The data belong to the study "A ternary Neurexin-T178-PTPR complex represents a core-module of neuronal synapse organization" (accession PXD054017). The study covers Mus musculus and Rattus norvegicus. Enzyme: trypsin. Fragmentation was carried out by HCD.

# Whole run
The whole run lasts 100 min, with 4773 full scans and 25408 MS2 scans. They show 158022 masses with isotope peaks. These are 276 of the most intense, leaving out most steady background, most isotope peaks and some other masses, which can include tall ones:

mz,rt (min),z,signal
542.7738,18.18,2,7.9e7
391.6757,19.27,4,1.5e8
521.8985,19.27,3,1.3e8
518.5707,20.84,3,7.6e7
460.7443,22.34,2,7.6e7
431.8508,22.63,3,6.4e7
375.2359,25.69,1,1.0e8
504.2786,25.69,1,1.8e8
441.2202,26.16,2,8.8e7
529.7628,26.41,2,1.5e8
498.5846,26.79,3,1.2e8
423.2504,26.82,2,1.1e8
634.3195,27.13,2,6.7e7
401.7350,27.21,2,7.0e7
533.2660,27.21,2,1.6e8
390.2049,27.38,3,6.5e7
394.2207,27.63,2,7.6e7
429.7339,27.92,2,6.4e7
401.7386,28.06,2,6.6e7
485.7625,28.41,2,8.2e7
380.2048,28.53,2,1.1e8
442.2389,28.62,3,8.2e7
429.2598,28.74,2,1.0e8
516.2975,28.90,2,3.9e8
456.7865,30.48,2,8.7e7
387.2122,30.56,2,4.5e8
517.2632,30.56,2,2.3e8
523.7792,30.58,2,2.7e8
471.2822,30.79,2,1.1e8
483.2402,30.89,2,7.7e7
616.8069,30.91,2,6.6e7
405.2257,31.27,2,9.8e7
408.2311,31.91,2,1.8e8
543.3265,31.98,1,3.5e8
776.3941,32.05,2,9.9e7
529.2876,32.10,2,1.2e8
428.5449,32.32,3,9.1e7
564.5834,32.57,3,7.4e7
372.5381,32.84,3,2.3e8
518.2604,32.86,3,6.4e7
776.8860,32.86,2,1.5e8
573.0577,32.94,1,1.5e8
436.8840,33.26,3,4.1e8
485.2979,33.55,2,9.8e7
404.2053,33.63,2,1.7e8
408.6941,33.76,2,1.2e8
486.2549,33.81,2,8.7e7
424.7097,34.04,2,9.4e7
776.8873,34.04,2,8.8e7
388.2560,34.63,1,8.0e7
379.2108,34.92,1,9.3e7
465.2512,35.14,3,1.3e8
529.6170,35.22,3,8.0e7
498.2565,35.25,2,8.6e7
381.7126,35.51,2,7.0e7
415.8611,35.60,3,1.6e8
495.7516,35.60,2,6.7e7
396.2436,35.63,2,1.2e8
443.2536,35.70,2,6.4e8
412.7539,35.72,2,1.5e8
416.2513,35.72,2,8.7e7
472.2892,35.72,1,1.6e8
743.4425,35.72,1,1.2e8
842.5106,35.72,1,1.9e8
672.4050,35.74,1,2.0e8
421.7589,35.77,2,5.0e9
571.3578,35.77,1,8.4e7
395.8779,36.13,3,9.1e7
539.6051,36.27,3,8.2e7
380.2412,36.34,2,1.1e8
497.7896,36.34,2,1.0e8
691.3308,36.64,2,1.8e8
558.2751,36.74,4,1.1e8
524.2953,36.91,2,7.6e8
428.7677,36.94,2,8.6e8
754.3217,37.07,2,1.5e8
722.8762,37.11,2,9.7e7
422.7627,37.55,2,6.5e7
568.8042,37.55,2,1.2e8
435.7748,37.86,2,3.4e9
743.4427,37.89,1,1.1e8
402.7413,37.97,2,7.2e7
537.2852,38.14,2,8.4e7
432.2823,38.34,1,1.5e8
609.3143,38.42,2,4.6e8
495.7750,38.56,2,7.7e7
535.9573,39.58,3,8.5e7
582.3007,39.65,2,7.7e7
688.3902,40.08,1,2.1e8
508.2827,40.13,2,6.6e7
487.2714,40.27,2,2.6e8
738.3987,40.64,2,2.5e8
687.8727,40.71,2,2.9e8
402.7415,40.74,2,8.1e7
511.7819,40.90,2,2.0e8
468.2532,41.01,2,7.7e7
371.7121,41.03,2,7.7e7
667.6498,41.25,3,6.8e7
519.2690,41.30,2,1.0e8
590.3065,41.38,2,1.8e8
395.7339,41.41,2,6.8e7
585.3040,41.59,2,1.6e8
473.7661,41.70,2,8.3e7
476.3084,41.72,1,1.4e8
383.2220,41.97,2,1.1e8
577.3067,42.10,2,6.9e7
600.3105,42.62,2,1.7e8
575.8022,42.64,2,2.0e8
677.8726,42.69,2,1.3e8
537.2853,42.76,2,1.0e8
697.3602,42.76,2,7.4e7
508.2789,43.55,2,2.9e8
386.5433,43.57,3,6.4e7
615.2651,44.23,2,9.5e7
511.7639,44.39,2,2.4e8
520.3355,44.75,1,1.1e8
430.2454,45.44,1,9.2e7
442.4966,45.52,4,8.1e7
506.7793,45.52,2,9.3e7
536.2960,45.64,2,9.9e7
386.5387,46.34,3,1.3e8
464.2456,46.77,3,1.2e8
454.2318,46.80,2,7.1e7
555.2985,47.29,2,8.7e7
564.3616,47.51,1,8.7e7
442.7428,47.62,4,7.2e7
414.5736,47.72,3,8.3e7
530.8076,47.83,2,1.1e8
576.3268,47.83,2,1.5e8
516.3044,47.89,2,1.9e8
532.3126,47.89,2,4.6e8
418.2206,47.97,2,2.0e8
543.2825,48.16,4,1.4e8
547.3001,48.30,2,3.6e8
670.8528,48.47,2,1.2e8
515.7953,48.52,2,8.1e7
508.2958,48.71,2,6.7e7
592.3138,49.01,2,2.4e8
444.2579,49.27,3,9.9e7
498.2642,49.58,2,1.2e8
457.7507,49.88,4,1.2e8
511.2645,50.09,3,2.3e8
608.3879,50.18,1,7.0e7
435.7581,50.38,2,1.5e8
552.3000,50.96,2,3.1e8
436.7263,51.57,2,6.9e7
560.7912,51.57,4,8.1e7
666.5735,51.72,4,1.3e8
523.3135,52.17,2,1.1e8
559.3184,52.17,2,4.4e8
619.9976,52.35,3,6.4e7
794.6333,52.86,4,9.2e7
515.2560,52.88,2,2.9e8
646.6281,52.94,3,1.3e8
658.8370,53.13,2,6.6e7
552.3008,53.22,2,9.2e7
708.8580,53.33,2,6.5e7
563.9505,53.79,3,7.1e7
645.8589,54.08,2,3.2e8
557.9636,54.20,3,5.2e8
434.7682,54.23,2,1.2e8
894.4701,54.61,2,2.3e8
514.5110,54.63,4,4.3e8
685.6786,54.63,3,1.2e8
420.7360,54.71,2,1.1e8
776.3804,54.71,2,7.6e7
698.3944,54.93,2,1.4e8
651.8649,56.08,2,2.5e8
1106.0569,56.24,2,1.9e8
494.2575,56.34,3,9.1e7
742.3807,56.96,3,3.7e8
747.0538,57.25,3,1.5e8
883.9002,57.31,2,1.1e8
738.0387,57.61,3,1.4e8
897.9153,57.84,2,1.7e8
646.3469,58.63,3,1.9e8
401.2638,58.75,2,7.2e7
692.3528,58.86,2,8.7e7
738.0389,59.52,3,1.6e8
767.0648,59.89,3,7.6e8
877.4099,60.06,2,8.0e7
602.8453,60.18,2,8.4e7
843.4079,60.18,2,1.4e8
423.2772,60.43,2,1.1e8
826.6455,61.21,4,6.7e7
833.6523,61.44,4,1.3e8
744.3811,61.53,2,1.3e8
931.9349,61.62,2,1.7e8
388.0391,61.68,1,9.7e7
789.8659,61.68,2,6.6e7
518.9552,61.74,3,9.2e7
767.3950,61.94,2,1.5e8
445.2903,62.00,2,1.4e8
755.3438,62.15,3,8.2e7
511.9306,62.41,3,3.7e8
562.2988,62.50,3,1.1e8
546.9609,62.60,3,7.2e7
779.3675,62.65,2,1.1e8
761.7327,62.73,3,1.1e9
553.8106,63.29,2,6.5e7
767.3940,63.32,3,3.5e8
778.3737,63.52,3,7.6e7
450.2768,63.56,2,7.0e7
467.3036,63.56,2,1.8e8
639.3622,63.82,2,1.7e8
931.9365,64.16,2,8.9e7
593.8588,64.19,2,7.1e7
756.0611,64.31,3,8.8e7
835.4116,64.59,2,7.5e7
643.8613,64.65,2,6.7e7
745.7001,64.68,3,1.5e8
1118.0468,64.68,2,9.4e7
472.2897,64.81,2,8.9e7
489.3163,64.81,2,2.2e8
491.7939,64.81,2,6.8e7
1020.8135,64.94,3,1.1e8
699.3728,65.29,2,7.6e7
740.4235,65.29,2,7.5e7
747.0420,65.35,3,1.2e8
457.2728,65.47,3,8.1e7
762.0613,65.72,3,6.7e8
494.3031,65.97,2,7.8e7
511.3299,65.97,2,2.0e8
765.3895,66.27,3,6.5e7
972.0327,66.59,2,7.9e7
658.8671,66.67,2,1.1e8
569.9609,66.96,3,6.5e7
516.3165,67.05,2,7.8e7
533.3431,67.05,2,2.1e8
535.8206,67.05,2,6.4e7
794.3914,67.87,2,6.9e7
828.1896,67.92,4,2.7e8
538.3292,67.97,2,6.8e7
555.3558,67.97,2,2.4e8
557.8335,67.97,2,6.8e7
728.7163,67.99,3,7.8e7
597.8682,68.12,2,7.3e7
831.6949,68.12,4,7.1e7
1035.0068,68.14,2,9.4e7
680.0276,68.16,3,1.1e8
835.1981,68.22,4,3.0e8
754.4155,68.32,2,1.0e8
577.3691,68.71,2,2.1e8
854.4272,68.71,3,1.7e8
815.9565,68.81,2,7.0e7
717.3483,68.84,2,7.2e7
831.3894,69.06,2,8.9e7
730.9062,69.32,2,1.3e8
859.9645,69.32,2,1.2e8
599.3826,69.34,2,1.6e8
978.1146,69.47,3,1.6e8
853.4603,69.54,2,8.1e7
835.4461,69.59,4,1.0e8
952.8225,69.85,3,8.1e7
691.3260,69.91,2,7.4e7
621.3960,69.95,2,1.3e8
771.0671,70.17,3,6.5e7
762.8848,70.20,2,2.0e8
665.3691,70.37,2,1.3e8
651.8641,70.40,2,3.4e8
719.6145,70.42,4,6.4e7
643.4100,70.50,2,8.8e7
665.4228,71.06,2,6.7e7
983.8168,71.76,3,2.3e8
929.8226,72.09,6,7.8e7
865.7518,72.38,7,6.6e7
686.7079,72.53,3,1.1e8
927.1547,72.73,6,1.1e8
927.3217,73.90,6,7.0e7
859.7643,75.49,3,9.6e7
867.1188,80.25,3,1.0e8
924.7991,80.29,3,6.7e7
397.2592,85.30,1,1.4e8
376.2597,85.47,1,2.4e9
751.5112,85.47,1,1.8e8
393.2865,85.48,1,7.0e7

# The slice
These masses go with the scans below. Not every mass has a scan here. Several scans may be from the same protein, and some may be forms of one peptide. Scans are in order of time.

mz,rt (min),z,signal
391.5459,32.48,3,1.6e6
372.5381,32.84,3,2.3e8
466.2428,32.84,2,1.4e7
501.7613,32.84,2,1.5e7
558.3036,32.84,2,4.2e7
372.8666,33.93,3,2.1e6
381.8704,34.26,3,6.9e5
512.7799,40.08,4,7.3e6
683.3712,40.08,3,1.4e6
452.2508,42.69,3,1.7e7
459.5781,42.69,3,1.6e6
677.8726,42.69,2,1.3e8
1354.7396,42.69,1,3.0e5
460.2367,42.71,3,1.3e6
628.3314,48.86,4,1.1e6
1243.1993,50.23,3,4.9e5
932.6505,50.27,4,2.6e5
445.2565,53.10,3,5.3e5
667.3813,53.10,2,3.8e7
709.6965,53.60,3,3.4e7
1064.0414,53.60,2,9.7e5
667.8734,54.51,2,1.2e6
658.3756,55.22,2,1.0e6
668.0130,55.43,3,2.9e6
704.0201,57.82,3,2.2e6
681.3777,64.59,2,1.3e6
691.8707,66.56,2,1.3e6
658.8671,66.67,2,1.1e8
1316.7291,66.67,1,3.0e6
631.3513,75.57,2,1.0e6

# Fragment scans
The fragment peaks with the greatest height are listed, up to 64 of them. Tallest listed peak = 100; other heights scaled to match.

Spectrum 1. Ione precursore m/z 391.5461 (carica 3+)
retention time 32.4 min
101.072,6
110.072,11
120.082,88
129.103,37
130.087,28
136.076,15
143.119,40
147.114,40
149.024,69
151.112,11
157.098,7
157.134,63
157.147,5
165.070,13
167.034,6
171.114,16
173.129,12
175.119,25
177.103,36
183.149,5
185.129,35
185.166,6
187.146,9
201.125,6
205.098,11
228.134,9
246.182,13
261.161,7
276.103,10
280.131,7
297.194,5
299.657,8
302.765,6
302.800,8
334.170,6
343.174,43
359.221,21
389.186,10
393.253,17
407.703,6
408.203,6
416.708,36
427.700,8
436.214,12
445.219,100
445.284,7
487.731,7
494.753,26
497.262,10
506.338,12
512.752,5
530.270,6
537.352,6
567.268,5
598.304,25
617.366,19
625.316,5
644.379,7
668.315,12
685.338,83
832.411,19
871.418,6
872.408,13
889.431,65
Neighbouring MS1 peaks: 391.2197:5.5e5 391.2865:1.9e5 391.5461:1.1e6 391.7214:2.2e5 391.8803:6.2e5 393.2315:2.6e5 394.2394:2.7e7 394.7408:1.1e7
Candidate: LAVGFSTH[+57.0215]QR 75%
Source protein: Neurexin-2 (Nrxn2, Q63374, Rattus norvegicus), if the peptide is right
Peak assignments: y7²⁺ 445.219; Imm-F 120.082; y5 685.338; y7 889.431; a2 157.134; y5²⁺ 343.174; AV-CO internal 143.119; VG-CO internal 129.103; GF-CO internal 177.103; y6²⁺ 416.708; b2 185.129; y8²⁺ 494.753; y1 175.119; y4 598.304; y6 832.411; AV internal 171.114; y7-NH3 872.408; y5-NH3 668.315; y7-H2O²⁺ 436.214; Imm-H 110.072; GF internal 205.098; y3 497.262; AVG internal 228.134; y4²⁺ 299.657; VG internal 157.098; y9²⁺ 530.270; y7-H2O 871.418; Imm-Q 101.072; y6-H2O²⁺ 407.703; y5-H2O²⁺ 334.170

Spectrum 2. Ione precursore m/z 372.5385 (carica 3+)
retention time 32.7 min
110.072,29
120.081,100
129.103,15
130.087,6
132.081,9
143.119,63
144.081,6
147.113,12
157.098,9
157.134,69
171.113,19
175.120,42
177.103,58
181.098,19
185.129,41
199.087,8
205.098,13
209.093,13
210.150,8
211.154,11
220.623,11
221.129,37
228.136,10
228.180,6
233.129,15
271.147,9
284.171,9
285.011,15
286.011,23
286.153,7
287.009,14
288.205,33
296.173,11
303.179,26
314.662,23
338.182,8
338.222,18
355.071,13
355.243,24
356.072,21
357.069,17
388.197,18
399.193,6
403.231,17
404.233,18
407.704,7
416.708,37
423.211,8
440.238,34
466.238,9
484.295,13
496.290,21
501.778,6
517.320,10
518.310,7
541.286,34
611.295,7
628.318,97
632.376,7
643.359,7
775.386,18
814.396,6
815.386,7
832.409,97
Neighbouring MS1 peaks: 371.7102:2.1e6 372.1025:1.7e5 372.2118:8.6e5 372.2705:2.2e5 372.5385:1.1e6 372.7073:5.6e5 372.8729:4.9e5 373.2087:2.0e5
Candidate: LAVGFSTHQR 99%
Source protein: Neurexin-2 (Nrxn2, Q63374, Rattus norvegicus)
Peak assignments: Imm-F 120.081; y7 832.409; y5 628.318; a2 157.134; AV-CO internal 143.119; GF-CO internal 177.103; y1 175.120; b2 185.129; y7²⁺ 416.708; y4 541.286; y3 440.238; Imm-H 110.072; y2 303.179; y5²⁺ 314.662; AV internal 171.113; y6 775.386; y6²⁺ 388.197; VG-CO internal 129.103; GF internal 205.098; y3²⁺ 220.623; AVG internal 228.136; VG internal 157.098; y4²⁺ 271.147; y8²⁺ 466.238; y3-NH3 423.211; y5-NH3 611.295; y7-NH3 815.386; y2-NH3 286.153; y7-H2O²⁺ 407.704; y7-H2O 814.396

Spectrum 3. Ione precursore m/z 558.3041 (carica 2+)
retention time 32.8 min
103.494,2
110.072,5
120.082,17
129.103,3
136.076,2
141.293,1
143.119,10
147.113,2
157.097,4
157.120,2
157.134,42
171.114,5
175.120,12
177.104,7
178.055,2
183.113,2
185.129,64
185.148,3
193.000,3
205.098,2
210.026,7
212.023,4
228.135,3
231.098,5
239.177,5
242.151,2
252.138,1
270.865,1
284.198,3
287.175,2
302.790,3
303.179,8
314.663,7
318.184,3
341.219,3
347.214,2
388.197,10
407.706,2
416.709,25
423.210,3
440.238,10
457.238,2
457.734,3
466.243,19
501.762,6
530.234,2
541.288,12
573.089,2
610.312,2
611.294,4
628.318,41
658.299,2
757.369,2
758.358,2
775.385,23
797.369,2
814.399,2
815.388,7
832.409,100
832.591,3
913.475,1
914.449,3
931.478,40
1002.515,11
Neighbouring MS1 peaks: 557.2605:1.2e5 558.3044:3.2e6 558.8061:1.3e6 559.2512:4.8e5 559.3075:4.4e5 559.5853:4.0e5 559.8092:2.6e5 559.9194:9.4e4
Same neutral mass as scan 2, in a different charge state and at about the same time. The peaks in common include that scan's y4, y5, y5²⁺, y6, y6²⁺, y7, y7²⁺ and y8²⁺.
Candidate: LAVGFSTHQR 99%
Source protein: Neurexin-2 (Nrxn2, Q63374, Rattus norvegicus)
Peak assignments: y7 832.409; b2 185.129; a2 157.134; y5 628.318; y8 931.478; y7²⁺ 416.709; y6 775.385; y8²⁺ 466.243; Imm-F 120.082; y4 541.288; y1 175.120; y9 1002.515; y3 440.238; y6²⁺ 388.197; AV-CO internal 143.119; y2 303.179; GF-CO internal 177.104; y7-NH3 815.388; y5²⁺ 314.663; y9²⁺ 501.762; AV internal 171.114; Imm-H 110.072; y5-NH3 611.294; VG internal 157.097; VG-CO internal 129.103; b3 284.198; AVG internal 228.135; y3-NH3 423.210; y8-NH3 914.449; b4 341.219; y8-NH3²⁺ 457.734; y7-H2O 814.399; y5-H2O 610.312; GF internal 205.098; y7-H2O²⁺ 407.706; y8-H2O²⁺ 457.238; y6-NH3 758.358; y8-H2O 913.475

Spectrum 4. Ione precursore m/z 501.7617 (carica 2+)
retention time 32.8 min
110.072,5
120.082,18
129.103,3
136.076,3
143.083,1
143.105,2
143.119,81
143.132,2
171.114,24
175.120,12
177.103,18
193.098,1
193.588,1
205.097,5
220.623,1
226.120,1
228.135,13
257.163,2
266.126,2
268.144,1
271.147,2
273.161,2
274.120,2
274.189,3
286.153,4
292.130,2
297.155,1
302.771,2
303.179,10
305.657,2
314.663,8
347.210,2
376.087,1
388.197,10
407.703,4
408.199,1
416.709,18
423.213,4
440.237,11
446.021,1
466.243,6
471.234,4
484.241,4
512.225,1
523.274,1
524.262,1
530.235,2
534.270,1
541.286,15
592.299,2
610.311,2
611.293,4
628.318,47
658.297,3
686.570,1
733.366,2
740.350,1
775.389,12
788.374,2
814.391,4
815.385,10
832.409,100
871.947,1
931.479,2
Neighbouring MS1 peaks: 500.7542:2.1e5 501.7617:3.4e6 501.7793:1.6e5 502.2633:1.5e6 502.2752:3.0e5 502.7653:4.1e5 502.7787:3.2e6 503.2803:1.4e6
Against scan 3, the neutral mass is about 113.08 Da lighter. The two peak together, so the shorter may have broken off the longer in the ion source. The peaks in common include that scan's y5, y5²⁺, y6, y6²⁺, y7, y7²⁺, y8 and y8²⁺. Shifted by that mass: scan 3's b3 to 171.114 (b2 here), b4 to 228.135 (b3 here).
Candidate: AVGFSTHQR 99%
Source protein: Neurexin-2 (Nrxn2, Q63374, Rattus norvegicus)
Peak assignments: y7 832.409; a2 143.119; y5 628.318; b2 171.114; y7²⁺ 416.709; Imm-F 120.082; GF-CO internal 177.103; y4 541.286; b3 228.135; y1 175.120; y6 775.389; y3 440.237; y6²⁺ 388.197; y7-NH3 815.385; y2 303.179; y5²⁺ 314.663; y8²⁺ 466.243; GF internal 205.097; Imm-H 110.072; y2-NH3 286.153; y7-H2O²⁺ 407.703; y5-NH3 611.293; y3-NH3 423.213; y8 931.479; y5-H2O 610.311; GFS-H2O internal 274.120; y4²⁺ 271.147; y5-H2O²⁺ 305.657; GFS internal 292.130; HQ internal 266.126; y4-NH3 524.262; y4-H2O 523.274; y7-NH3²⁺ 408.199

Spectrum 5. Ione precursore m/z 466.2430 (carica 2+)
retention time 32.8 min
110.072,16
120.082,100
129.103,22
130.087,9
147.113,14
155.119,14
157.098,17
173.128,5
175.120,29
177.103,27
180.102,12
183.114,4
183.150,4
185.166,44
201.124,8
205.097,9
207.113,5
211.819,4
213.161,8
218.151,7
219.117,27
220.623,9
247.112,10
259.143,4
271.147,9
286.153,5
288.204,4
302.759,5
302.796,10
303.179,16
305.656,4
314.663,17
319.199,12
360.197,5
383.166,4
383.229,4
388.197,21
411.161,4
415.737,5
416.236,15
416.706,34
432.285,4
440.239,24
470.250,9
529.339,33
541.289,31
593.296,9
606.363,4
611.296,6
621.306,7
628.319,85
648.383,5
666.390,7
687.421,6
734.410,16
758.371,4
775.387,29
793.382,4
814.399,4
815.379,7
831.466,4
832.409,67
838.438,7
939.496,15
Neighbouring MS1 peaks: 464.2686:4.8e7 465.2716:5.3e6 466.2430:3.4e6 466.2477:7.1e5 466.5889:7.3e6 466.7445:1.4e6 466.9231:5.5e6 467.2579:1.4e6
Against scan 4, the neutral mass is about 71.04 Da lighter. The two peak together, so the shorter may have broken off the longer in the ion source. Shared peaks include that scan's y4, y4²⁺, y5, y5²⁺, y6, y6²⁺, y7 and y7²⁺. Shifted by that mass: scan 4's b3 to 157.098 (b2 here).
Candidate: VGFSTHQR 99%
Source protein: Neurexin-2 (Nrxn2, Q63374, Rattus norvegicus)
Peak assignments: Imm-F 120.082; y5 628.319; y7 832.409; y7²⁺ 416.706; y4 541.289; y1 175.120; y6 775.387; GF-CO internal 177.103; y3 440.239; a2 129.103; y6²⁺ 388.197; y5²⁺ 314.663; b2 157.098; y2 303.179; Imm-H 110.072; GF internal 205.097; y4²⁺ 271.147; y7-NH3 815.379; b6-H2O 611.296; b3-H2O 286.153; y5-H2O²⁺ 305.656; y7-H2O 814.399

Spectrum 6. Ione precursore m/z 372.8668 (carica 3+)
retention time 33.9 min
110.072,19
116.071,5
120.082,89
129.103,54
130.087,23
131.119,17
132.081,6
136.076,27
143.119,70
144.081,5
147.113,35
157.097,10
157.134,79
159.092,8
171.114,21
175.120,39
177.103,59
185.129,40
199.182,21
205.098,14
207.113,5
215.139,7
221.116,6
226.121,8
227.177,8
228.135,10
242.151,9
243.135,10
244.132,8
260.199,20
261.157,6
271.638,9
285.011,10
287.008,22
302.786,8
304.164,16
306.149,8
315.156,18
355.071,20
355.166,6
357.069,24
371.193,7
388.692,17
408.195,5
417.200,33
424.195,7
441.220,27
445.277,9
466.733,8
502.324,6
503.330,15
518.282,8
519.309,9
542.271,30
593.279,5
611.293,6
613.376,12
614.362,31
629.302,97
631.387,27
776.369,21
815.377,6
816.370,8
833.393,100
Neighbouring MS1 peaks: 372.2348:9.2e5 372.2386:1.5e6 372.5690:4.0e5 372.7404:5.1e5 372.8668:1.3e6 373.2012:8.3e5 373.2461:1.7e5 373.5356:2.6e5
Compared with scan 2, this peptide measures about 0.98 Da heavier. The peaks in common include that scan's b2 and y1. Moved by the same mass, divided by the ion's charge: that scan's y2 to 304.164, y3 to 441.220, y3²⁺ to 221.116, y4 to 542.271, y4²⁺ to 271.638.
Candidate: LAVGFSTHQ[+0.9840]R 99%
Source protein: Neurexin-2 (Nrxn2, Q63374, Rattus norvegicus)
Peak assignments: y7 833.393; y5 629.302; Imm-F 120.082; a2 157.134; AV-CO internal 143.119; GF-CO internal 177.103; VG-CO internal 129.103; b2 185.129; y1 175.120; y7²⁺ 417.200; y4 542.271; y3 441.220; AV internal 171.114; y6 776.369; Imm-H 110.072; y5²⁺ 315.156; y6²⁺ 388.692; y2 304.164; GF internal 205.098; AVG internal 228.135; VG internal 157.097; y4²⁺ 271.638; y5-H2O²⁺ 306.149; y7-NH3 816.370; y8²⁺ 466.733; y3-NH3 424.195; y7-H2O 815.377; y3²⁺ 221.116; y5-H2O 611.293; y7-H2O²⁺ 408.195

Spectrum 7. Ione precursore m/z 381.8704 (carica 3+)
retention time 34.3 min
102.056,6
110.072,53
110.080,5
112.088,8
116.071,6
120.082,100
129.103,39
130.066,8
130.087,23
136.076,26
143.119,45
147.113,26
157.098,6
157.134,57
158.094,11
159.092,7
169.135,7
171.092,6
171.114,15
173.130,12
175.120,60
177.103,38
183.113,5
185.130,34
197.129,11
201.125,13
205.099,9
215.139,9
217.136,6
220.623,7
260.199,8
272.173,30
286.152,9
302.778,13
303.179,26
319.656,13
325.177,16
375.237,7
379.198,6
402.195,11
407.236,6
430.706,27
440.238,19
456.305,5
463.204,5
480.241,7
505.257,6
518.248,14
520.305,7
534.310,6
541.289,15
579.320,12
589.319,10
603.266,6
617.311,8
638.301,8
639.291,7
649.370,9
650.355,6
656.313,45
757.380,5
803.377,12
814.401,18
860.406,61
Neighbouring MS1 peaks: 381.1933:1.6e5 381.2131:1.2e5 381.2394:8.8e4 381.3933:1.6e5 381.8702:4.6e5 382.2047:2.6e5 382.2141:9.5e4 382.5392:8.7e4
Relative to scan 2, this peptide measures about 28.00 Da heavier. Shared peaks include scan 2's b2, y1, y2, y3, y3²⁺ and y4. Moved by the same mass, divided by the ion's charge: that scan's y5 to 656.313, y6 to 803.377, y6²⁺ to 402.195, y7 to 860.406, y7²⁺ to 430.706.
Candidate: LAVGFS[+27.9949]THQR 90%
Source protein: Neurexin-2 (Nrxn2, Q63374, Rattus norvegicus)
Peak assignments: Imm-F 120.082; y7 860.406; y1 175.120; a2 157.134; Imm-H 110.072; AV-CO internal 143.119; y5 656.313; VG-CO internal 129.103; GF-CO internal 177.103; b2 185.130; y7²⁺ 430.706; y2 303.179; y3 440.238; AV internal 171.114; y4 541.289; y5-H2O²⁺ 319.656; y6 803.377; y1-NH3 158.094; y6²⁺ 402.195; y2-NH3 286.152; GF internal 205.099; y5-H2O 638.301; Imm-R-NH3 112.088; y8²⁺ 480.241; y3²⁺ 220.623; y5-NH3 639.291; VG internal 157.098

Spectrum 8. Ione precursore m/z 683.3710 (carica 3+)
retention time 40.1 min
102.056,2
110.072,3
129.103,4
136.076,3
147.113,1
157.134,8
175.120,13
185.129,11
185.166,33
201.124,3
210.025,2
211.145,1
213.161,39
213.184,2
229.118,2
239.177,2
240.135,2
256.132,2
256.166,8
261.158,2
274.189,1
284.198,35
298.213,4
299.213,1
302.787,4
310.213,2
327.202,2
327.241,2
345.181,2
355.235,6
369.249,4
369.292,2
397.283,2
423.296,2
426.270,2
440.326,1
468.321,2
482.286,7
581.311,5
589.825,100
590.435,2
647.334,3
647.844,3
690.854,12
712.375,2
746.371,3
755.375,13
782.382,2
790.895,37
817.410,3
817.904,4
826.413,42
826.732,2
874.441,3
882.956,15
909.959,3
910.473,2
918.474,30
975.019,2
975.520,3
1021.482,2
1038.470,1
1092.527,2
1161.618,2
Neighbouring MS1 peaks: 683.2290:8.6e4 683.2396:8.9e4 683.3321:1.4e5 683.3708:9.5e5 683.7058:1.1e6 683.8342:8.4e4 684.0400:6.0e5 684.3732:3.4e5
Candidate: VLALAAESDPNVRTEGHLR 99%
Source protein: Neurexin-2 (Nrxn2, Q63374, Rattus norvegicus)
Peak assignments: y10²⁺ 589.825; y15²⁺ 826.413; b2 213.161; y14²⁺ 790.895; b3 284.198; a2 185.166; y17²⁺ 918.474; y16²⁺ 882.956; y1 175.120; y13²⁺ 755.375; y12²⁺ 690.854; LA internal 185.129; LA-CO internal 157.134; ALA internal 256.166; y4 482.286; y10-NH3²⁺ 581.311; LAL internal 298.213; y15-NH3²⁺ 817.904; LALA internal 369.249; y18²⁺ M+1 975.520; y16-NH3²⁺ 874.441; y11²⁺ 647.334; y17-NH3²⁺ 909.959; Imm-H 110.072; y13-H2O²⁺ 746.371; y15-H2O²⁺ 817.410; b4 397.283; y10-NH3 1161.618; y14-NH3²⁺ 782.382; ALAA internal 327.202; Imm-E 102.056; y18²⁺ 975.019; y6 712.375; b5 468.321; a5 440.326

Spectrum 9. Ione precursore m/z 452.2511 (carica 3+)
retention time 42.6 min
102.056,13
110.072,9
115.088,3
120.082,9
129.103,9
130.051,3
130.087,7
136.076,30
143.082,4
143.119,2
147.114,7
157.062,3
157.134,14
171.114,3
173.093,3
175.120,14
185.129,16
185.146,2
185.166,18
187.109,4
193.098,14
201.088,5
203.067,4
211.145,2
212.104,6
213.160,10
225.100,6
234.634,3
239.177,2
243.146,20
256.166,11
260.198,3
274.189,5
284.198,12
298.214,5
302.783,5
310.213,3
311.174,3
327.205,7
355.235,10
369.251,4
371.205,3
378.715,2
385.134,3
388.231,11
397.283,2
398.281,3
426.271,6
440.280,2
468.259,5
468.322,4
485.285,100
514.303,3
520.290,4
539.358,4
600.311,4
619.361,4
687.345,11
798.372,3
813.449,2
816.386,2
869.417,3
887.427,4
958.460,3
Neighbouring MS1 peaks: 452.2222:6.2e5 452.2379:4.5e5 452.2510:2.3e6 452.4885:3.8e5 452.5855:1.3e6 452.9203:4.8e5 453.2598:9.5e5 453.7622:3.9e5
Relative to scan 8, this peptide measures about 693.36 Da lighter. Recurring here: scan 8's b2, b3, b4, b5 and y1. Shifted by that mass, divided by the ion's charge: scan 8's y10²⁺ to 243.146 (y4²⁺ here).
Candidate: VLALAAESDPNVR 99%
Source protein: Neurexin-2 (Nrxn2, Q63374, Rattus norvegicus)
Peak assignments: y4 485.285; y4²⁺ 243.146; a2 185.166; LA internal 185.129; y1 175.120; LA-CO internal 157.134; Imm-E 102.056; b3 284.198; y6 687.345; y3 388.231; ALA internal 256.166; b2 213.160; ALAA internal 327.205; PN internal 212.104; y4-NH3 468.259; y2 274.189; LAL internal 298.214; AE internal 201.088; LALA internal 369.251; y5 600.311; AA internal 143.082; SD internal 203.067; y8 887.427; b6 539.358; b5 468.322; AA-CO internal 115.088; y7-H2O 798.372; y4-NH3²⁺ 234.634; y9 958.460; PNV internal 311.174; y3-NH3 371.205; y8-H2O 869.417; AE-CO internal 173.093; y7 816.386; b4 397.283

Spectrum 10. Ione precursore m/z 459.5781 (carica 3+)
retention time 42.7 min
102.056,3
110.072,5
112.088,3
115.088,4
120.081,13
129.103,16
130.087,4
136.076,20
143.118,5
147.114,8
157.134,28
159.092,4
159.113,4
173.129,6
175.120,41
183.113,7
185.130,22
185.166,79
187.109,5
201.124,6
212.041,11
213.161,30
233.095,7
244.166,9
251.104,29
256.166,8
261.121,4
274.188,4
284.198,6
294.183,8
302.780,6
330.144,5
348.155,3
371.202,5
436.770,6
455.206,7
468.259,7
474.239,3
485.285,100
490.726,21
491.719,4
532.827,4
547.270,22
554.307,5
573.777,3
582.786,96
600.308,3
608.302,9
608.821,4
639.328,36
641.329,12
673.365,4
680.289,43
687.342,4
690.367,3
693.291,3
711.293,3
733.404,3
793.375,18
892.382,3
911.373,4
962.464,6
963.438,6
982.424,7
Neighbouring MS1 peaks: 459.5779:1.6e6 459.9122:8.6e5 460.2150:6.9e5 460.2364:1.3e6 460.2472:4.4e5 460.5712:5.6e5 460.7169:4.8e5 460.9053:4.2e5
Against scan 9, this peptide measures about 21.98 Da heavier. The peaks in common include that scan's b2, b3, y1, y2, y4, y5 and y6.
Candidate: VLALAAESDPNVR with a sodium ion in place of a proton (+21.982 Da) (unlocalised) 90%
Source protein: Neurexin-2 (Nrxn2, Q63374, Rattus norvegicus)
Peak assignments: y4 485.285; y11²⁺ 582.786; a2 185.166; y1 175.120; y12²⁺ 639.328; b2 213.161; LA-CO internal 157.134; y10²⁺ 547.270; LA internal 185.130; y9²⁺ 490.726; ALA internal 256.166; y4-NH3 468.259; y8²⁺ 455.206; b3 284.198; y3-NH3 371.202; y6 687.342; y2 274.188; Imm-R-NH3 112.088; y5 600.308; y11-H2O²⁺ 573.777; y8-NH3 892.382

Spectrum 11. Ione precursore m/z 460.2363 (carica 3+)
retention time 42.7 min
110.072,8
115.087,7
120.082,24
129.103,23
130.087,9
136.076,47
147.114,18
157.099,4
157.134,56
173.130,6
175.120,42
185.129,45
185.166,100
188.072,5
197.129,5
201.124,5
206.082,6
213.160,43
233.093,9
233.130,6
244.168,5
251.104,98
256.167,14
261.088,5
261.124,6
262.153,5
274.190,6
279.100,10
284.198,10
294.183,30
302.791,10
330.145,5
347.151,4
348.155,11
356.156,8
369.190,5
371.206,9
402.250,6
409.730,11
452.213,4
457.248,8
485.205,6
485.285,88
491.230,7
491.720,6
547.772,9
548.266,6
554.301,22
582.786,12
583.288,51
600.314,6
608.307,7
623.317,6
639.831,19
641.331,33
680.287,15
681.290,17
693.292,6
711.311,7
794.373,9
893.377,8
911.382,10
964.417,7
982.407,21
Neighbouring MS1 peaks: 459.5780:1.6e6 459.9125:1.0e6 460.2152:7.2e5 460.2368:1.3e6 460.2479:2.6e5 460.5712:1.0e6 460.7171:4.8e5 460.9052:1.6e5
Compared with scan 9, this peptide measures about 23.96 Da heavier. Shared peaks include that scan's b2, b3, y1, y2 and y4. Moved by the same mass: scan 9's y6 to 711.311, y8 to 911.382.
Candidate: VLALAAESDPNVR with an aluminium ion in place of three protons (+23.958 Da); the site is not settled 90%
Source protein: Neurexin-2 (Nrxn2, Q63374, Rattus norvegicus)
Peak assignments: a2 185.166; y4 485.285; b2 213.160; y1 175.120; ALA internal 256.167; y8 911.382; b3 284.198; y3-NH3 371.206; y6²⁺ 356.156; y8-H2O 893.377; y9-H2O 964.417; y6 711.311; y2 274.190; y9²⁺ 491.720; y6-H2O 693.292; y6-H2O²⁺ 347.151

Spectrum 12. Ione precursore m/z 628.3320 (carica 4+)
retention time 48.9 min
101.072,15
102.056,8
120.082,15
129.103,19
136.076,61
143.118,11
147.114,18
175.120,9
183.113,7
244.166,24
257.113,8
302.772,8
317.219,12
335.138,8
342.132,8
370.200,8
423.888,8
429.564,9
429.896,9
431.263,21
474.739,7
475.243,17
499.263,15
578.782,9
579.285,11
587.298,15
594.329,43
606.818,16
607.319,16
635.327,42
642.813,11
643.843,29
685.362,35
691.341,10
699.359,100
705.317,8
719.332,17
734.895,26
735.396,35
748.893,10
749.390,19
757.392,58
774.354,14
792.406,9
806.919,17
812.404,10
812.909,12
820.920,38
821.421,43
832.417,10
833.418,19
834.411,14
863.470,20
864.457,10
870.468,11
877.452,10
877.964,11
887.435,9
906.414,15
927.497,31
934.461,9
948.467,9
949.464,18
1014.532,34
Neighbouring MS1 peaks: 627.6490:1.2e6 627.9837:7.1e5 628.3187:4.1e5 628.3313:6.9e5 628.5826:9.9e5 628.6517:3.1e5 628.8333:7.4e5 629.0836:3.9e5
Candidate: IGGRDQGRPFQGQVSGLYYNGLK 99%
Source protein: Neurexin-2 (Nrxn2, Q63374, Rattus norvegicus)
Peak assignments: b13²⁺ 699.359; Imm-Y 136.076; y6 757.392; y5 594.329; b16²⁺ M+1 821.421; b12²⁺ 635.327; b16²⁺ 820.920; y9 1014.532; y8 927.497; y4 431.263; y1-H2O 129.103; y1 147.114; b11²⁺ M+1 607.319; b11²⁺ 606.818; Imm-Q 101.072; b5 499.263; Imm-F 120.082; y3 317.219; b16-NH3²⁺ M+1 812.909; y7 870.468; a2 143.118; b14²⁺ 748.893; b17²⁺ 877.452; b16-NH3²⁺ 812.404; b15²⁺ 792.406; b12³⁺ 423.888; YNG internal 335.138

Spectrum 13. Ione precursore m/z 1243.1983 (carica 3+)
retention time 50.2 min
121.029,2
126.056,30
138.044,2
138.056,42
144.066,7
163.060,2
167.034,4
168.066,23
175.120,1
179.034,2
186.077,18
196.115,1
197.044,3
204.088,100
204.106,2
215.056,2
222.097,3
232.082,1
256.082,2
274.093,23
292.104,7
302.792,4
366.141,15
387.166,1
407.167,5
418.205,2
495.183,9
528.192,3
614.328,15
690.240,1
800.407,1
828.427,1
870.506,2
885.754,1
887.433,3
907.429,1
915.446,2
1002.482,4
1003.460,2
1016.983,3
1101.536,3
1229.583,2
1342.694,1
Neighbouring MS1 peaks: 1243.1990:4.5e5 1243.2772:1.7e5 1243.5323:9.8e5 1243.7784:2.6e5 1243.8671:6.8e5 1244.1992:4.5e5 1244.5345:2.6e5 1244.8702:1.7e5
Candidate: SGGNATLQVDSWPVNER plus an N-glycan near 1898 Da; its composition is open 90%
Source protein: Neurexin-2 (Nrxn2, Q63374, Rattus norvegicus)
Peak assignments: oxonium HexNAc 204.088; oxonium HexNAc fragment 138.056; oxonium HexNAc-2H2O 168.066; oxonium NeuAc-H2O 274.093; oxonium HexNAc-H2O 186.077; oxonium HexHexNAc 366.141; y5 614.328; oxonium NeuAc 292.104; oxonium HexNAc fragment 144.066; y8 1002.482; y7 887.433; y9 1101.536; Y1²⁺ 1016.983; oxonium Hex2HexNAc 528.192; y3 418.205; Y0²⁺ 915.446; y10 1229.583; y1 175.120; y6 800.407; b5 387.166; y11 1342.694; b9 828.427

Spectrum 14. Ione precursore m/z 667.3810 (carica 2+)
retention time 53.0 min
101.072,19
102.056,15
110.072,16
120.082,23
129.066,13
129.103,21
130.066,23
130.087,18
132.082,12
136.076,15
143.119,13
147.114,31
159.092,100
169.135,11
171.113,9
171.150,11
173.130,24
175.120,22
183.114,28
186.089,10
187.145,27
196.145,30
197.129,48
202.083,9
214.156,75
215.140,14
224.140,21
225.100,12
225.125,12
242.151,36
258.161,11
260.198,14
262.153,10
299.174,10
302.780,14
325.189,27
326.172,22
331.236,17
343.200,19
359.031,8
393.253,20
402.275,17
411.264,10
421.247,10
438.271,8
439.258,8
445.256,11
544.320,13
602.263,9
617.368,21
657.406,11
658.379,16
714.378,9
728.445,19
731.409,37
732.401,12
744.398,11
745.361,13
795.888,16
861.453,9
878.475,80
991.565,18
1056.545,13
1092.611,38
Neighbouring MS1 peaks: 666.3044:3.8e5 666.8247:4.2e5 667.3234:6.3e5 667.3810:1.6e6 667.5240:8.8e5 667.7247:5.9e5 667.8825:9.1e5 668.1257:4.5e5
Candidate: QLTIFNSQAAIK 99%
Source protein: Neurexin-2 (Nrxn2, Q63374, Rattus norvegicus)
Peak assignments: y8 878.475; a2 214.156; LT-H2O internal 197.129; y10 1092.611; y7 731.409; b2 242.151; y1 147.114; b3-H2O 325.189; LT-CO internal 187.145; Imm-F 120.082; b3-NH3 326.172; b2-H2O 224.140; y6 617.368; y1-H2O 129.103; b3 343.200; a1 101.072; y9 991.565; y1-NH3 130.087; y3 331.236; y4 402.275; parent-H2O²⁺ 658.379; y2 260.198; LT internal 215.140; b10-H2O 1056.545; b2-NH3 225.125; y8-NH3 861.453; y7-NH3 714.378; NS internal 202.083; b4-NH3 439.258; b4-H2O 438.271

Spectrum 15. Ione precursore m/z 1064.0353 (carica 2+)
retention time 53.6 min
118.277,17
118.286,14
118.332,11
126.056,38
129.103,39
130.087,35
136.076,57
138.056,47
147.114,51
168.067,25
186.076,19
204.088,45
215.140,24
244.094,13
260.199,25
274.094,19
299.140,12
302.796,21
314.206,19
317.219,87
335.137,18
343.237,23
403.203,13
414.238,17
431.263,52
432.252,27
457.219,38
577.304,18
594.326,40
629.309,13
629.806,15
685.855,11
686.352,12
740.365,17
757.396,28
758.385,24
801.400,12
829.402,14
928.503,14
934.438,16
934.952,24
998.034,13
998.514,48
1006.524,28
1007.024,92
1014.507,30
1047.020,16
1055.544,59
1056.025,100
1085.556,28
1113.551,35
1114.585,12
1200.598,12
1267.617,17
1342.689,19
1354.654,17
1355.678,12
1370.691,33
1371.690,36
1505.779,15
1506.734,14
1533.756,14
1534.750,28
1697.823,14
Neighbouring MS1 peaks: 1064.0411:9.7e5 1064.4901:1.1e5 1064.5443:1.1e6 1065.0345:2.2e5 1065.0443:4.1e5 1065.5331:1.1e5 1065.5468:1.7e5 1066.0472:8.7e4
Against scan 12, the neutral mass is about 383.24 Da lighter. Shared peaks include scan 12's y1, y3, y4, y5 and y6. Shifted by that mass, divided by the ion's charge: that scan's b16²⁺ to 629.309 (b12²⁺ here).
Candidate: DQGRPFQGQVSGLYYNGLK 99%
Source protein: Neurexin-2 (Nrxn2, Q63374, Rattus norvegicus)
Peak assignments: y3 317.219; parent-NH3²⁺ 1055.544; Imm-Y 136.076; y4 431.263; y1 147.114; y5 594.326; y1-H2O 129.103; b4 457.219; b13 M+1 1371.690; b10 1113.551; y1-NH3 130.087; b13 1370.691; y6 757.396; a10 1085.556; y18²⁺ 1006.524; y2 260.199; b14-H2O²⁺ 758.385; a13 1342.689; y5-NH3 577.304; YNG internal 335.137; y6-NH3 740.365; y4-NH3 414.238; b17²⁺ 934.438; b12²⁺ M+1 629.806; b14 1533.756; b7 829.402; b2 244.094; b12²⁺ 629.309; y18-NH3²⁺ 998.034; b11 1200.598; b13²⁺ M+1 686.352; a7 801.400; b13²⁺ 685.855

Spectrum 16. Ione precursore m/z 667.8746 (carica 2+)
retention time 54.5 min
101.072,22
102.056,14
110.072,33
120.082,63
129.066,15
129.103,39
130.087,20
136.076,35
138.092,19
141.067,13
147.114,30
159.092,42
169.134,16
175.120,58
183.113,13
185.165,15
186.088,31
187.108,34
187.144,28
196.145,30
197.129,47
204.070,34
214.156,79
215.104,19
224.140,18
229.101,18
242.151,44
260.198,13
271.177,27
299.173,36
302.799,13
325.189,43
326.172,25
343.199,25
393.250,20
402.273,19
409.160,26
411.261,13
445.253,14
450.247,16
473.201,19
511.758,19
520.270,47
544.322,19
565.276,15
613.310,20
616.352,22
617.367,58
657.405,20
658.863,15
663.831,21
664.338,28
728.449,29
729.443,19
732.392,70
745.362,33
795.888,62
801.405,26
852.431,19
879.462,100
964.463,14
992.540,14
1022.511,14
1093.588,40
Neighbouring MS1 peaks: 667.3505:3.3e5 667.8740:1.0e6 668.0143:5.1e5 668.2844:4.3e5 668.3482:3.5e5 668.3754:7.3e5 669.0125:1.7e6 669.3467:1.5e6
Relative to scan 14, this peptide measures about 0.99 Da heavier. Shared peaks include that scan's b2, b3, y1, y2, y4 and y6. Moved by the same mass: scan 14's y7 to 732.392, y8 to 879.462, y9 to 992.540, y10 to 1093.588.
Candidate: QLTIFN[+0.9840]SQAAIK 98%
Source protein: Neurexin-2 (Nrxn2, Q63374, Rattus norvegicus)
Peak assignments: y8 879.462; a2 214.156; y7 732.392; Imm-F 120.082; y6 617.367; b2 242.151; b3-H2O 325.189; y10 1093.588; y1-H2O 129.103; y1 147.114; b3-NH3 326.172; b3 343.199; a1 101.072; y1-NH3 130.087; y4 402.273; b2-H2O 224.140; parent-H2O²⁺ 658.863; y9 992.540; y2 260.198

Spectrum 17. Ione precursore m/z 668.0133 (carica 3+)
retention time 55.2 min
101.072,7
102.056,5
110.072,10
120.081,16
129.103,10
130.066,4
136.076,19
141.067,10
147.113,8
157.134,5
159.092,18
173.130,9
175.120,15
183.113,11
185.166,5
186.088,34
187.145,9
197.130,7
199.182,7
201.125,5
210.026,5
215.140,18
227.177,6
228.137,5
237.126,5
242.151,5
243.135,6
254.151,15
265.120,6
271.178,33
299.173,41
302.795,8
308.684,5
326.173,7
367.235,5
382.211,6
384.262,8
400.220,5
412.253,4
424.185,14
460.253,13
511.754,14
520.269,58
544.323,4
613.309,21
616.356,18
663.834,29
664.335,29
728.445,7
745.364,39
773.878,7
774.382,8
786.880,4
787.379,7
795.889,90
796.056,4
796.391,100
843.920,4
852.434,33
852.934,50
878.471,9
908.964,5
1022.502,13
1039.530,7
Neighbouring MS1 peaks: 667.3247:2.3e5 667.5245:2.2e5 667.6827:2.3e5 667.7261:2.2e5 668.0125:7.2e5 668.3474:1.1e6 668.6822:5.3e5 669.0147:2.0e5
Candidate: GGALITYTWPPNDRPSTR 99%
Source protein: Neurexin-2 (Nrxn2, Q63374, Rattus norvegicus)
Peak assignments: y13²⁺ M+1 796.391; y13²⁺ 795.889; y9²⁺ 520.269; y14²⁺ M+1 852.934; b4 299.173; y12²⁺ 745.364; b3 186.088; y14²⁺ 852.434; a4 271.178; y11²⁺ M+1 664.335; y11²⁺ 663.834; y10²⁺ 613.309; Imm-Y 136.076; Imm-W 159.092; IT internal 215.140; y5 616.356; y1 175.120; PPND internal 424.185; y9-NH3²⁺ 511.754; y4 460.253; y9-NH3 1022.502; IT-CO internal 187.145; a5 384.262; y13-NH3²⁺ 787.379; LI-CO internal 199.182; y9 1039.530; IT-H2O internal 197.130; TY internal 265.120; LI internal 227.177; TY-CO internal 237.126; GAL internal 242.151; y15²⁺ 908.964; y5²⁺ 308.684; b5 412.253; y14-NH3²⁺ 843.920; y13-H2O²⁺ 786.880

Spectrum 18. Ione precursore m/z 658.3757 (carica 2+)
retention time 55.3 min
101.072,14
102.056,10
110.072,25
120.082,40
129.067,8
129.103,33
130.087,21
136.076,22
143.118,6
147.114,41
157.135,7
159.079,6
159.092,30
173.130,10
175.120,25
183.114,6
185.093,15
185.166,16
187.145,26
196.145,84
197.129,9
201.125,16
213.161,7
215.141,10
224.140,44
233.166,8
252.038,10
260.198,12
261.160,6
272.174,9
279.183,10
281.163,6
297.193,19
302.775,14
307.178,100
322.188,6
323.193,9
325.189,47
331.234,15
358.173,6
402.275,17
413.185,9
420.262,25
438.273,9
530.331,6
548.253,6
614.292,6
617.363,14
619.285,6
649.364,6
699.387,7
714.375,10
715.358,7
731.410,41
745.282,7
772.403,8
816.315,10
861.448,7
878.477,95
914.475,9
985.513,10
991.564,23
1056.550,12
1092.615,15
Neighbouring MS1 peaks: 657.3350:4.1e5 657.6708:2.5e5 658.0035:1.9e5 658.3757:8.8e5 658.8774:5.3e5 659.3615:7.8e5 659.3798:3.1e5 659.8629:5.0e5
Candidate: no peptide assigned

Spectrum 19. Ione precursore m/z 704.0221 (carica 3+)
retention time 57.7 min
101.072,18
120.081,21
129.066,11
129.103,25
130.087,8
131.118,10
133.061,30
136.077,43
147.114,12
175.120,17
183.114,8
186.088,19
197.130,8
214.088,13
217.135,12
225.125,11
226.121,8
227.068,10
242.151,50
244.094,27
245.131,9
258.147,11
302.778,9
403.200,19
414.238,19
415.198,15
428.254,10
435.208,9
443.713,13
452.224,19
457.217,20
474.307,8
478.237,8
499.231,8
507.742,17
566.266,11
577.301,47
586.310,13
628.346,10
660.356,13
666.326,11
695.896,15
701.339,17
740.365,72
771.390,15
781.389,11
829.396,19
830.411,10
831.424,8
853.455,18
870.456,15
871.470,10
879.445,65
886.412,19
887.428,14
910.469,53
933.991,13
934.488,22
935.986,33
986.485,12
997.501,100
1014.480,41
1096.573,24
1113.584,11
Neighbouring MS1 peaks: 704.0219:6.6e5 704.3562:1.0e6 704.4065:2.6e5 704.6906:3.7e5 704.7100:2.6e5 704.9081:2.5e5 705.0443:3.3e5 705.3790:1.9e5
Against scan 15, this peptide measures about 17.01 Da lighter. Recurring here: that scan's b2, b4, b7 and y1. Moved by the same mass: that scan's y5 to 577.301.
Candidate: DQGRPFQGQVSGLYYN[-17.0265]GLK 70%
Source protein: Neurexin-2 (Nrxn2, Q63374, Rattus norvegicus), if the peptide is right
Peak assignments: y9 997.501; y6 740.365; y8 910.469; y5 577.301; Imm-Y 136.077; b9 1014.480; b2 244.094; y1-H2O 129.103; y10 1096.573; y17²⁺ M+1 934.488; Imm-F 120.081; b4 457.217; b7 829.396; y4 414.238; QG internal 186.088; b8 886.412; y7 853.455; Imm-Q 101.072; b9²⁺ 507.742; b6 701.339; b7²⁺ 415.198; b8²⁺ 443.713; y17²⁺ 933.991; y1 147.114; a9 986.485; PF-CO internal 217.135; SGL internal 258.147; b2-NH3 227.068; PF internal 245.131; y1-NH3 130.087; b9-NH3²⁺ 499.231

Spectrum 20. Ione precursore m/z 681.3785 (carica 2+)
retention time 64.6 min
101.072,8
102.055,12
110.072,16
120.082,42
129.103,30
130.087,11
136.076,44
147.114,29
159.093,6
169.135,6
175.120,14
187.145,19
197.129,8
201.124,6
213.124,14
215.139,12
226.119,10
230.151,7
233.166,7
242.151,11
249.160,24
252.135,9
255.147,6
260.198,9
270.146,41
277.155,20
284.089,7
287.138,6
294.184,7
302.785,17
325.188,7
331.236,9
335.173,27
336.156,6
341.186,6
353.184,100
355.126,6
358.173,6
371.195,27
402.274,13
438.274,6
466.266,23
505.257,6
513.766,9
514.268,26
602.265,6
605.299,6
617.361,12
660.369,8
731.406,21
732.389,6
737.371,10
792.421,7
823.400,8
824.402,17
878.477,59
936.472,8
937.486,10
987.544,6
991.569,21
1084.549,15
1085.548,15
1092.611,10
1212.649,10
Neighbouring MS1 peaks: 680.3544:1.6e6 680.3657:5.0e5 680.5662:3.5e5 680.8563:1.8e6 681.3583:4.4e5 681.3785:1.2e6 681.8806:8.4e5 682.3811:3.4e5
Against scan 14, the neutral mass is about 28.00 Da heavier. The peaks in common include scan 14's y2, y3, y4, y6, y7, y8, y9 and y10. Moved by the same mass: that scan's b2 to 270.146, b3 to 371.195.
Candidate: [+27.9949]-QLTIFNSQAAIK 90%
Source protein: Neurexin-2 (Nrxn2, Q63374, Rattus norvegicus)
Peak assignments: b3-H2O 353.184; y8 878.477; Imm-F 120.082; b2 270.146; y1-H2O 129.103; y1 147.114; b3 371.195; b4-H2O 466.266; y7 731.406; y9 991.569; LT-CO internal 187.145; b10-H2O M+1 1085.548; b10-H2O 1084.549; y4 402.274; LT internal 215.139; y6 617.361; a2 242.151; y1-NH3 130.087; y10 1092.611; y2 260.198; y3 331.236; b2-H2O 252.135; LT-H2O internal 197.129; Imm-Q 101.072; SQAA internal 358.173; SQA internal 287.138

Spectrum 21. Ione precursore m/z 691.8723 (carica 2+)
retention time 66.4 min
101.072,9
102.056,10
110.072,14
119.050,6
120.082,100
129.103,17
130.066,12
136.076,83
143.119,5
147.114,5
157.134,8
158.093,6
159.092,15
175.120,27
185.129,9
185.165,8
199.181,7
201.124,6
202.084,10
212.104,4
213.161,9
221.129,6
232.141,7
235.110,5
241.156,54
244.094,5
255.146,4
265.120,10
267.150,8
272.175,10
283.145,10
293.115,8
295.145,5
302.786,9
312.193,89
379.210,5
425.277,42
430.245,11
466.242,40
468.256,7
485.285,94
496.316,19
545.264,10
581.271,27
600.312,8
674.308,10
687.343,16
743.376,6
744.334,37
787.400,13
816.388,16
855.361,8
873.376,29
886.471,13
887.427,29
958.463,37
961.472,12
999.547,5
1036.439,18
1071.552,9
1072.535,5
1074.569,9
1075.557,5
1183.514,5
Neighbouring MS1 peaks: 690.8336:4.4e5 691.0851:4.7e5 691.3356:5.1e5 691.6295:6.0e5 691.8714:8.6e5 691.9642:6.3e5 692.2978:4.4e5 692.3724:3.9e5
Compared with scan 9, the neutral mass is about 28.00 Da heavier. The peaks in common include scan 9's y1, y4, y5, y6, y7, y8 and y9. Shifted by that mass: scan 9's b2 to 241.156, b3 to 312.193, b4 to 425.277, b5 to 496.316.
Candidate: [+27.9949]-VLALAAESDPNVR 90%
Source protein: Neurexin-2 (Nrxn2, Q63374, Rattus norvegicus)
Peak assignments: y4 485.285; b3 312.193; b2 241.156; b4 425.277; y9 958.463; y8 887.427; y1 175.120; b5 496.316; y7 816.388; y6 687.343; Imm-E 102.056; a2 213.161; y10 1071.552; LA internal 185.129; y5 600.312; LA-CO internal 157.134; y4-NH3 468.256; y1-NH3 158.093; PN internal 212.104

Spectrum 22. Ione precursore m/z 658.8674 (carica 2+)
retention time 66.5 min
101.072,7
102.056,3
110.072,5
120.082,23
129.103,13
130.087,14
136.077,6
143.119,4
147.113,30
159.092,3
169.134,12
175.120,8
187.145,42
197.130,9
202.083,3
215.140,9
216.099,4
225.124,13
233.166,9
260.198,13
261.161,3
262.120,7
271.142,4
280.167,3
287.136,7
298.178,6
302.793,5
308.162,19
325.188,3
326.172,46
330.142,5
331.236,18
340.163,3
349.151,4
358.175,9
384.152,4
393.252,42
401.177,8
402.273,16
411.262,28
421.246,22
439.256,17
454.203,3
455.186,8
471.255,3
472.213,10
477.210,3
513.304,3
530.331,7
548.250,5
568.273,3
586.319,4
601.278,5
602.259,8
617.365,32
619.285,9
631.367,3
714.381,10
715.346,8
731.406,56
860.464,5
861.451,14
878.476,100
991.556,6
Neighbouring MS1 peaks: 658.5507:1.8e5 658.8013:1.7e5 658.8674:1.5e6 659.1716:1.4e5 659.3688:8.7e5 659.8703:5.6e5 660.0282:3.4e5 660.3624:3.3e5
Relative to scan 14, the neutral mass is about 17.03 Da lighter. Shared peaks include scan 14's y1, y2, y3, y4, y6, y7, y8 and y9. Shifted by that mass: that scan's b2 to 225.124, b3 to 326.172.
Candidate: [-17.0265]-QLTIFNSQAAIK 99%
Source protein: Neurexin-2 (Nrxn2, Q63374, Rattus norvegicus)
Peak assignments: y8 878.476; y7 731.406; b3 326.172; LT-CO internal 187.145; y6 617.365; y1 147.113; a4 411.262; Imm-F 120.082; b4-H2O 421.246; b3-H2O 308.162; y3 331.236; b4 439.256; y4 402.273; y8-NH3 861.451; y1-NH3 130.087; y1-H2O 129.103; y2 260.198; b2 225.124; y7-NH3 714.381; a2 197.130; IF-CO internal 233.166; SQAA internal 358.175; LT internal 215.140; NSQA internal 401.177; y5 530.331; FN internal 262.120; Imm-Q 101.072; SQA internal 287.136; a3 298.178; y9 991.556; y8-H2O 860.464; NSQ internal 330.142; QAA internal 271.142; FNS internal 349.151; SQ internal 216.099; IF internal 261.161; NS internal 202.083; y5-NH3 513.304; FNSQ internal 477.210

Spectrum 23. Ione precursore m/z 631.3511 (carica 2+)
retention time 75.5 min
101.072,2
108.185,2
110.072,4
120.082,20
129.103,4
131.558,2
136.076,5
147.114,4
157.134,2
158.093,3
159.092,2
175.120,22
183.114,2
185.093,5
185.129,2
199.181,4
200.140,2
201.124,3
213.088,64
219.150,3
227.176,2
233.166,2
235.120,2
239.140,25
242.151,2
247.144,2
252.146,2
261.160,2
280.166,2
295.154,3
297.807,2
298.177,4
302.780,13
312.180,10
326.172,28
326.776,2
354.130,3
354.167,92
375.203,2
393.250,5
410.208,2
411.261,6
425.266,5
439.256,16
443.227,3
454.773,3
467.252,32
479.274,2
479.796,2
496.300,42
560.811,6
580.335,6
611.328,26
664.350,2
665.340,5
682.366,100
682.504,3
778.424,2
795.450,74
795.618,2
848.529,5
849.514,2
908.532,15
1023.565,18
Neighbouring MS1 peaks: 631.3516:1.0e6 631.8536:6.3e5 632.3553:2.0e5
Candidate: [+27.9949]-LPDLIADALHR 90%
Source protein: Neurexin-2 (Nrxn2, Q63374, Rattus norvegicus)
Peak assignments: y6 682.366; b3 354.167; y7 795.450; PD internal 213.088; y4 496.300; b4 467.252; a3 326.172; y5 611.328; b2 239.140; y1 175.120; y9 1023.565; a4 439.256; y8 908.532; y2 312.180; y10²⁺ 560.811; b5 580.335; y3 425.266; PD-CO internal 185.093; y6-NH3 665.340; Imm-H 110.072; LI-CO internal 199.181; y8²⁺ 454.773; y1-NH3 158.093; y2-NH3 295.154; y7-NH3 778.424; IA-CO internal 157.134; IA internal 185.129; y4-NH3 479.274; y6-H2O 664.350; LI internal 227.176

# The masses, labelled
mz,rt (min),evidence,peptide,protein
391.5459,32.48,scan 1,LAVGFSTH[+57.0215]QR (uncertain),"Nrxn2, if the peptide is right"
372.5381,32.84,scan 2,LAVGFSTHQR,Nrxn2
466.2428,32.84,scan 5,VGFSTHQR,Nrxn2
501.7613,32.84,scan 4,AVGFSTHQR,Nrxn2
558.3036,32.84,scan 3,LAVGFSTHQR,Nrxn2
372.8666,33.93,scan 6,LAVGFSTHQ[+0.9840]R,Nrxn2
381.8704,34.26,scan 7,LAVGFS[+27.9949]THQR,Nrxn2
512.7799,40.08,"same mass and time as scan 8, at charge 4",VLALAAESDPNVRTEGHLR,Nrxn2
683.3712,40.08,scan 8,VLALAAESDPNVRTEGHLR,Nrxn2
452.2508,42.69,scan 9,VLALAAESDPNVR,Nrxn2
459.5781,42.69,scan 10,VLALAAESDPNVR + a sodium ion in place of a proton (+21.982 Da) (site open),Nrxn2
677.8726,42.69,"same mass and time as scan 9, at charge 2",VLALAAESDPNVR,Nrxn2
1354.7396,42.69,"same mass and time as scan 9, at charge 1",VLALAAESDPNVR,Nrxn2
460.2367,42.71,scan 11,VLALAAESDPNVR with an aluminium ion in place of three protons (+23.958 Da) (unlocalised),Nrxn2
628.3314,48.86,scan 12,IGGRDQGRPFQGQVSGLYYNGLK,Nrxn2
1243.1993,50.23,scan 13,"SGGNATLQVDSWPVNER with an N-glycan of about 1898 Da, composition not settled",Nrxn2
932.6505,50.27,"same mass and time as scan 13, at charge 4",SGGNATLQVDSWPVNER carrying about 1898 Da of N-glycan of unsettled composition,Nrxn2
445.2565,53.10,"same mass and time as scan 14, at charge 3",QLTIFNSQAAIK,Nrxn2
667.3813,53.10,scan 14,QLTIFNSQAAIK,Nrxn2
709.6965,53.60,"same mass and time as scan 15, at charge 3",DQGRPFQGQVSGLYYNGLK,Nrxn2
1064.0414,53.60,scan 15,DQGRPFQGQVSGLYYNGLK,Nrxn2
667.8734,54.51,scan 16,QLTIFN[+0.9840]SQAAIK,Nrxn2
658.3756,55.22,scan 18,unassigned,-
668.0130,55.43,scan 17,GGALITYTWPPNDRPSTR,Nrxn2
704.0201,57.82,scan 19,DQGRPFQGQVSGLYYN[-17.0265]GLK (uncertain),"Nrxn2, if the peptide is right"
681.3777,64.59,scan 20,[+27.9949]-QLTIFNSQAAIK,Nrxn2
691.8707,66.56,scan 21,[+27.9949]-VLALAAESDPNVR,Nrxn2
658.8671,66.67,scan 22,[-17.0265]-QLTIFNSQAAIK,Nrxn2
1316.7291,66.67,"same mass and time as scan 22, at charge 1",[-17.0265]-QLTIFNSQAAIK,Nrxn2
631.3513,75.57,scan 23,[+27.9949]-LPDLIADALHR,Nrxn2

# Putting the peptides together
- Scans 2, 3, 4, 5, 6, 7, 8, 9, 10, 11, 12, 13, 14, 15, 16, 17, 20, 21, 22 and 23: 11 peptides of Neurexin-2 (Nrxn2, Q63374, Rattus norvegicus). These scans cover residues 1078-1088, 1147-1164, 1168-1177, 1236-1252 and 1288-1341 of its 1715 residues. Scans 1 and 19 may belong here too.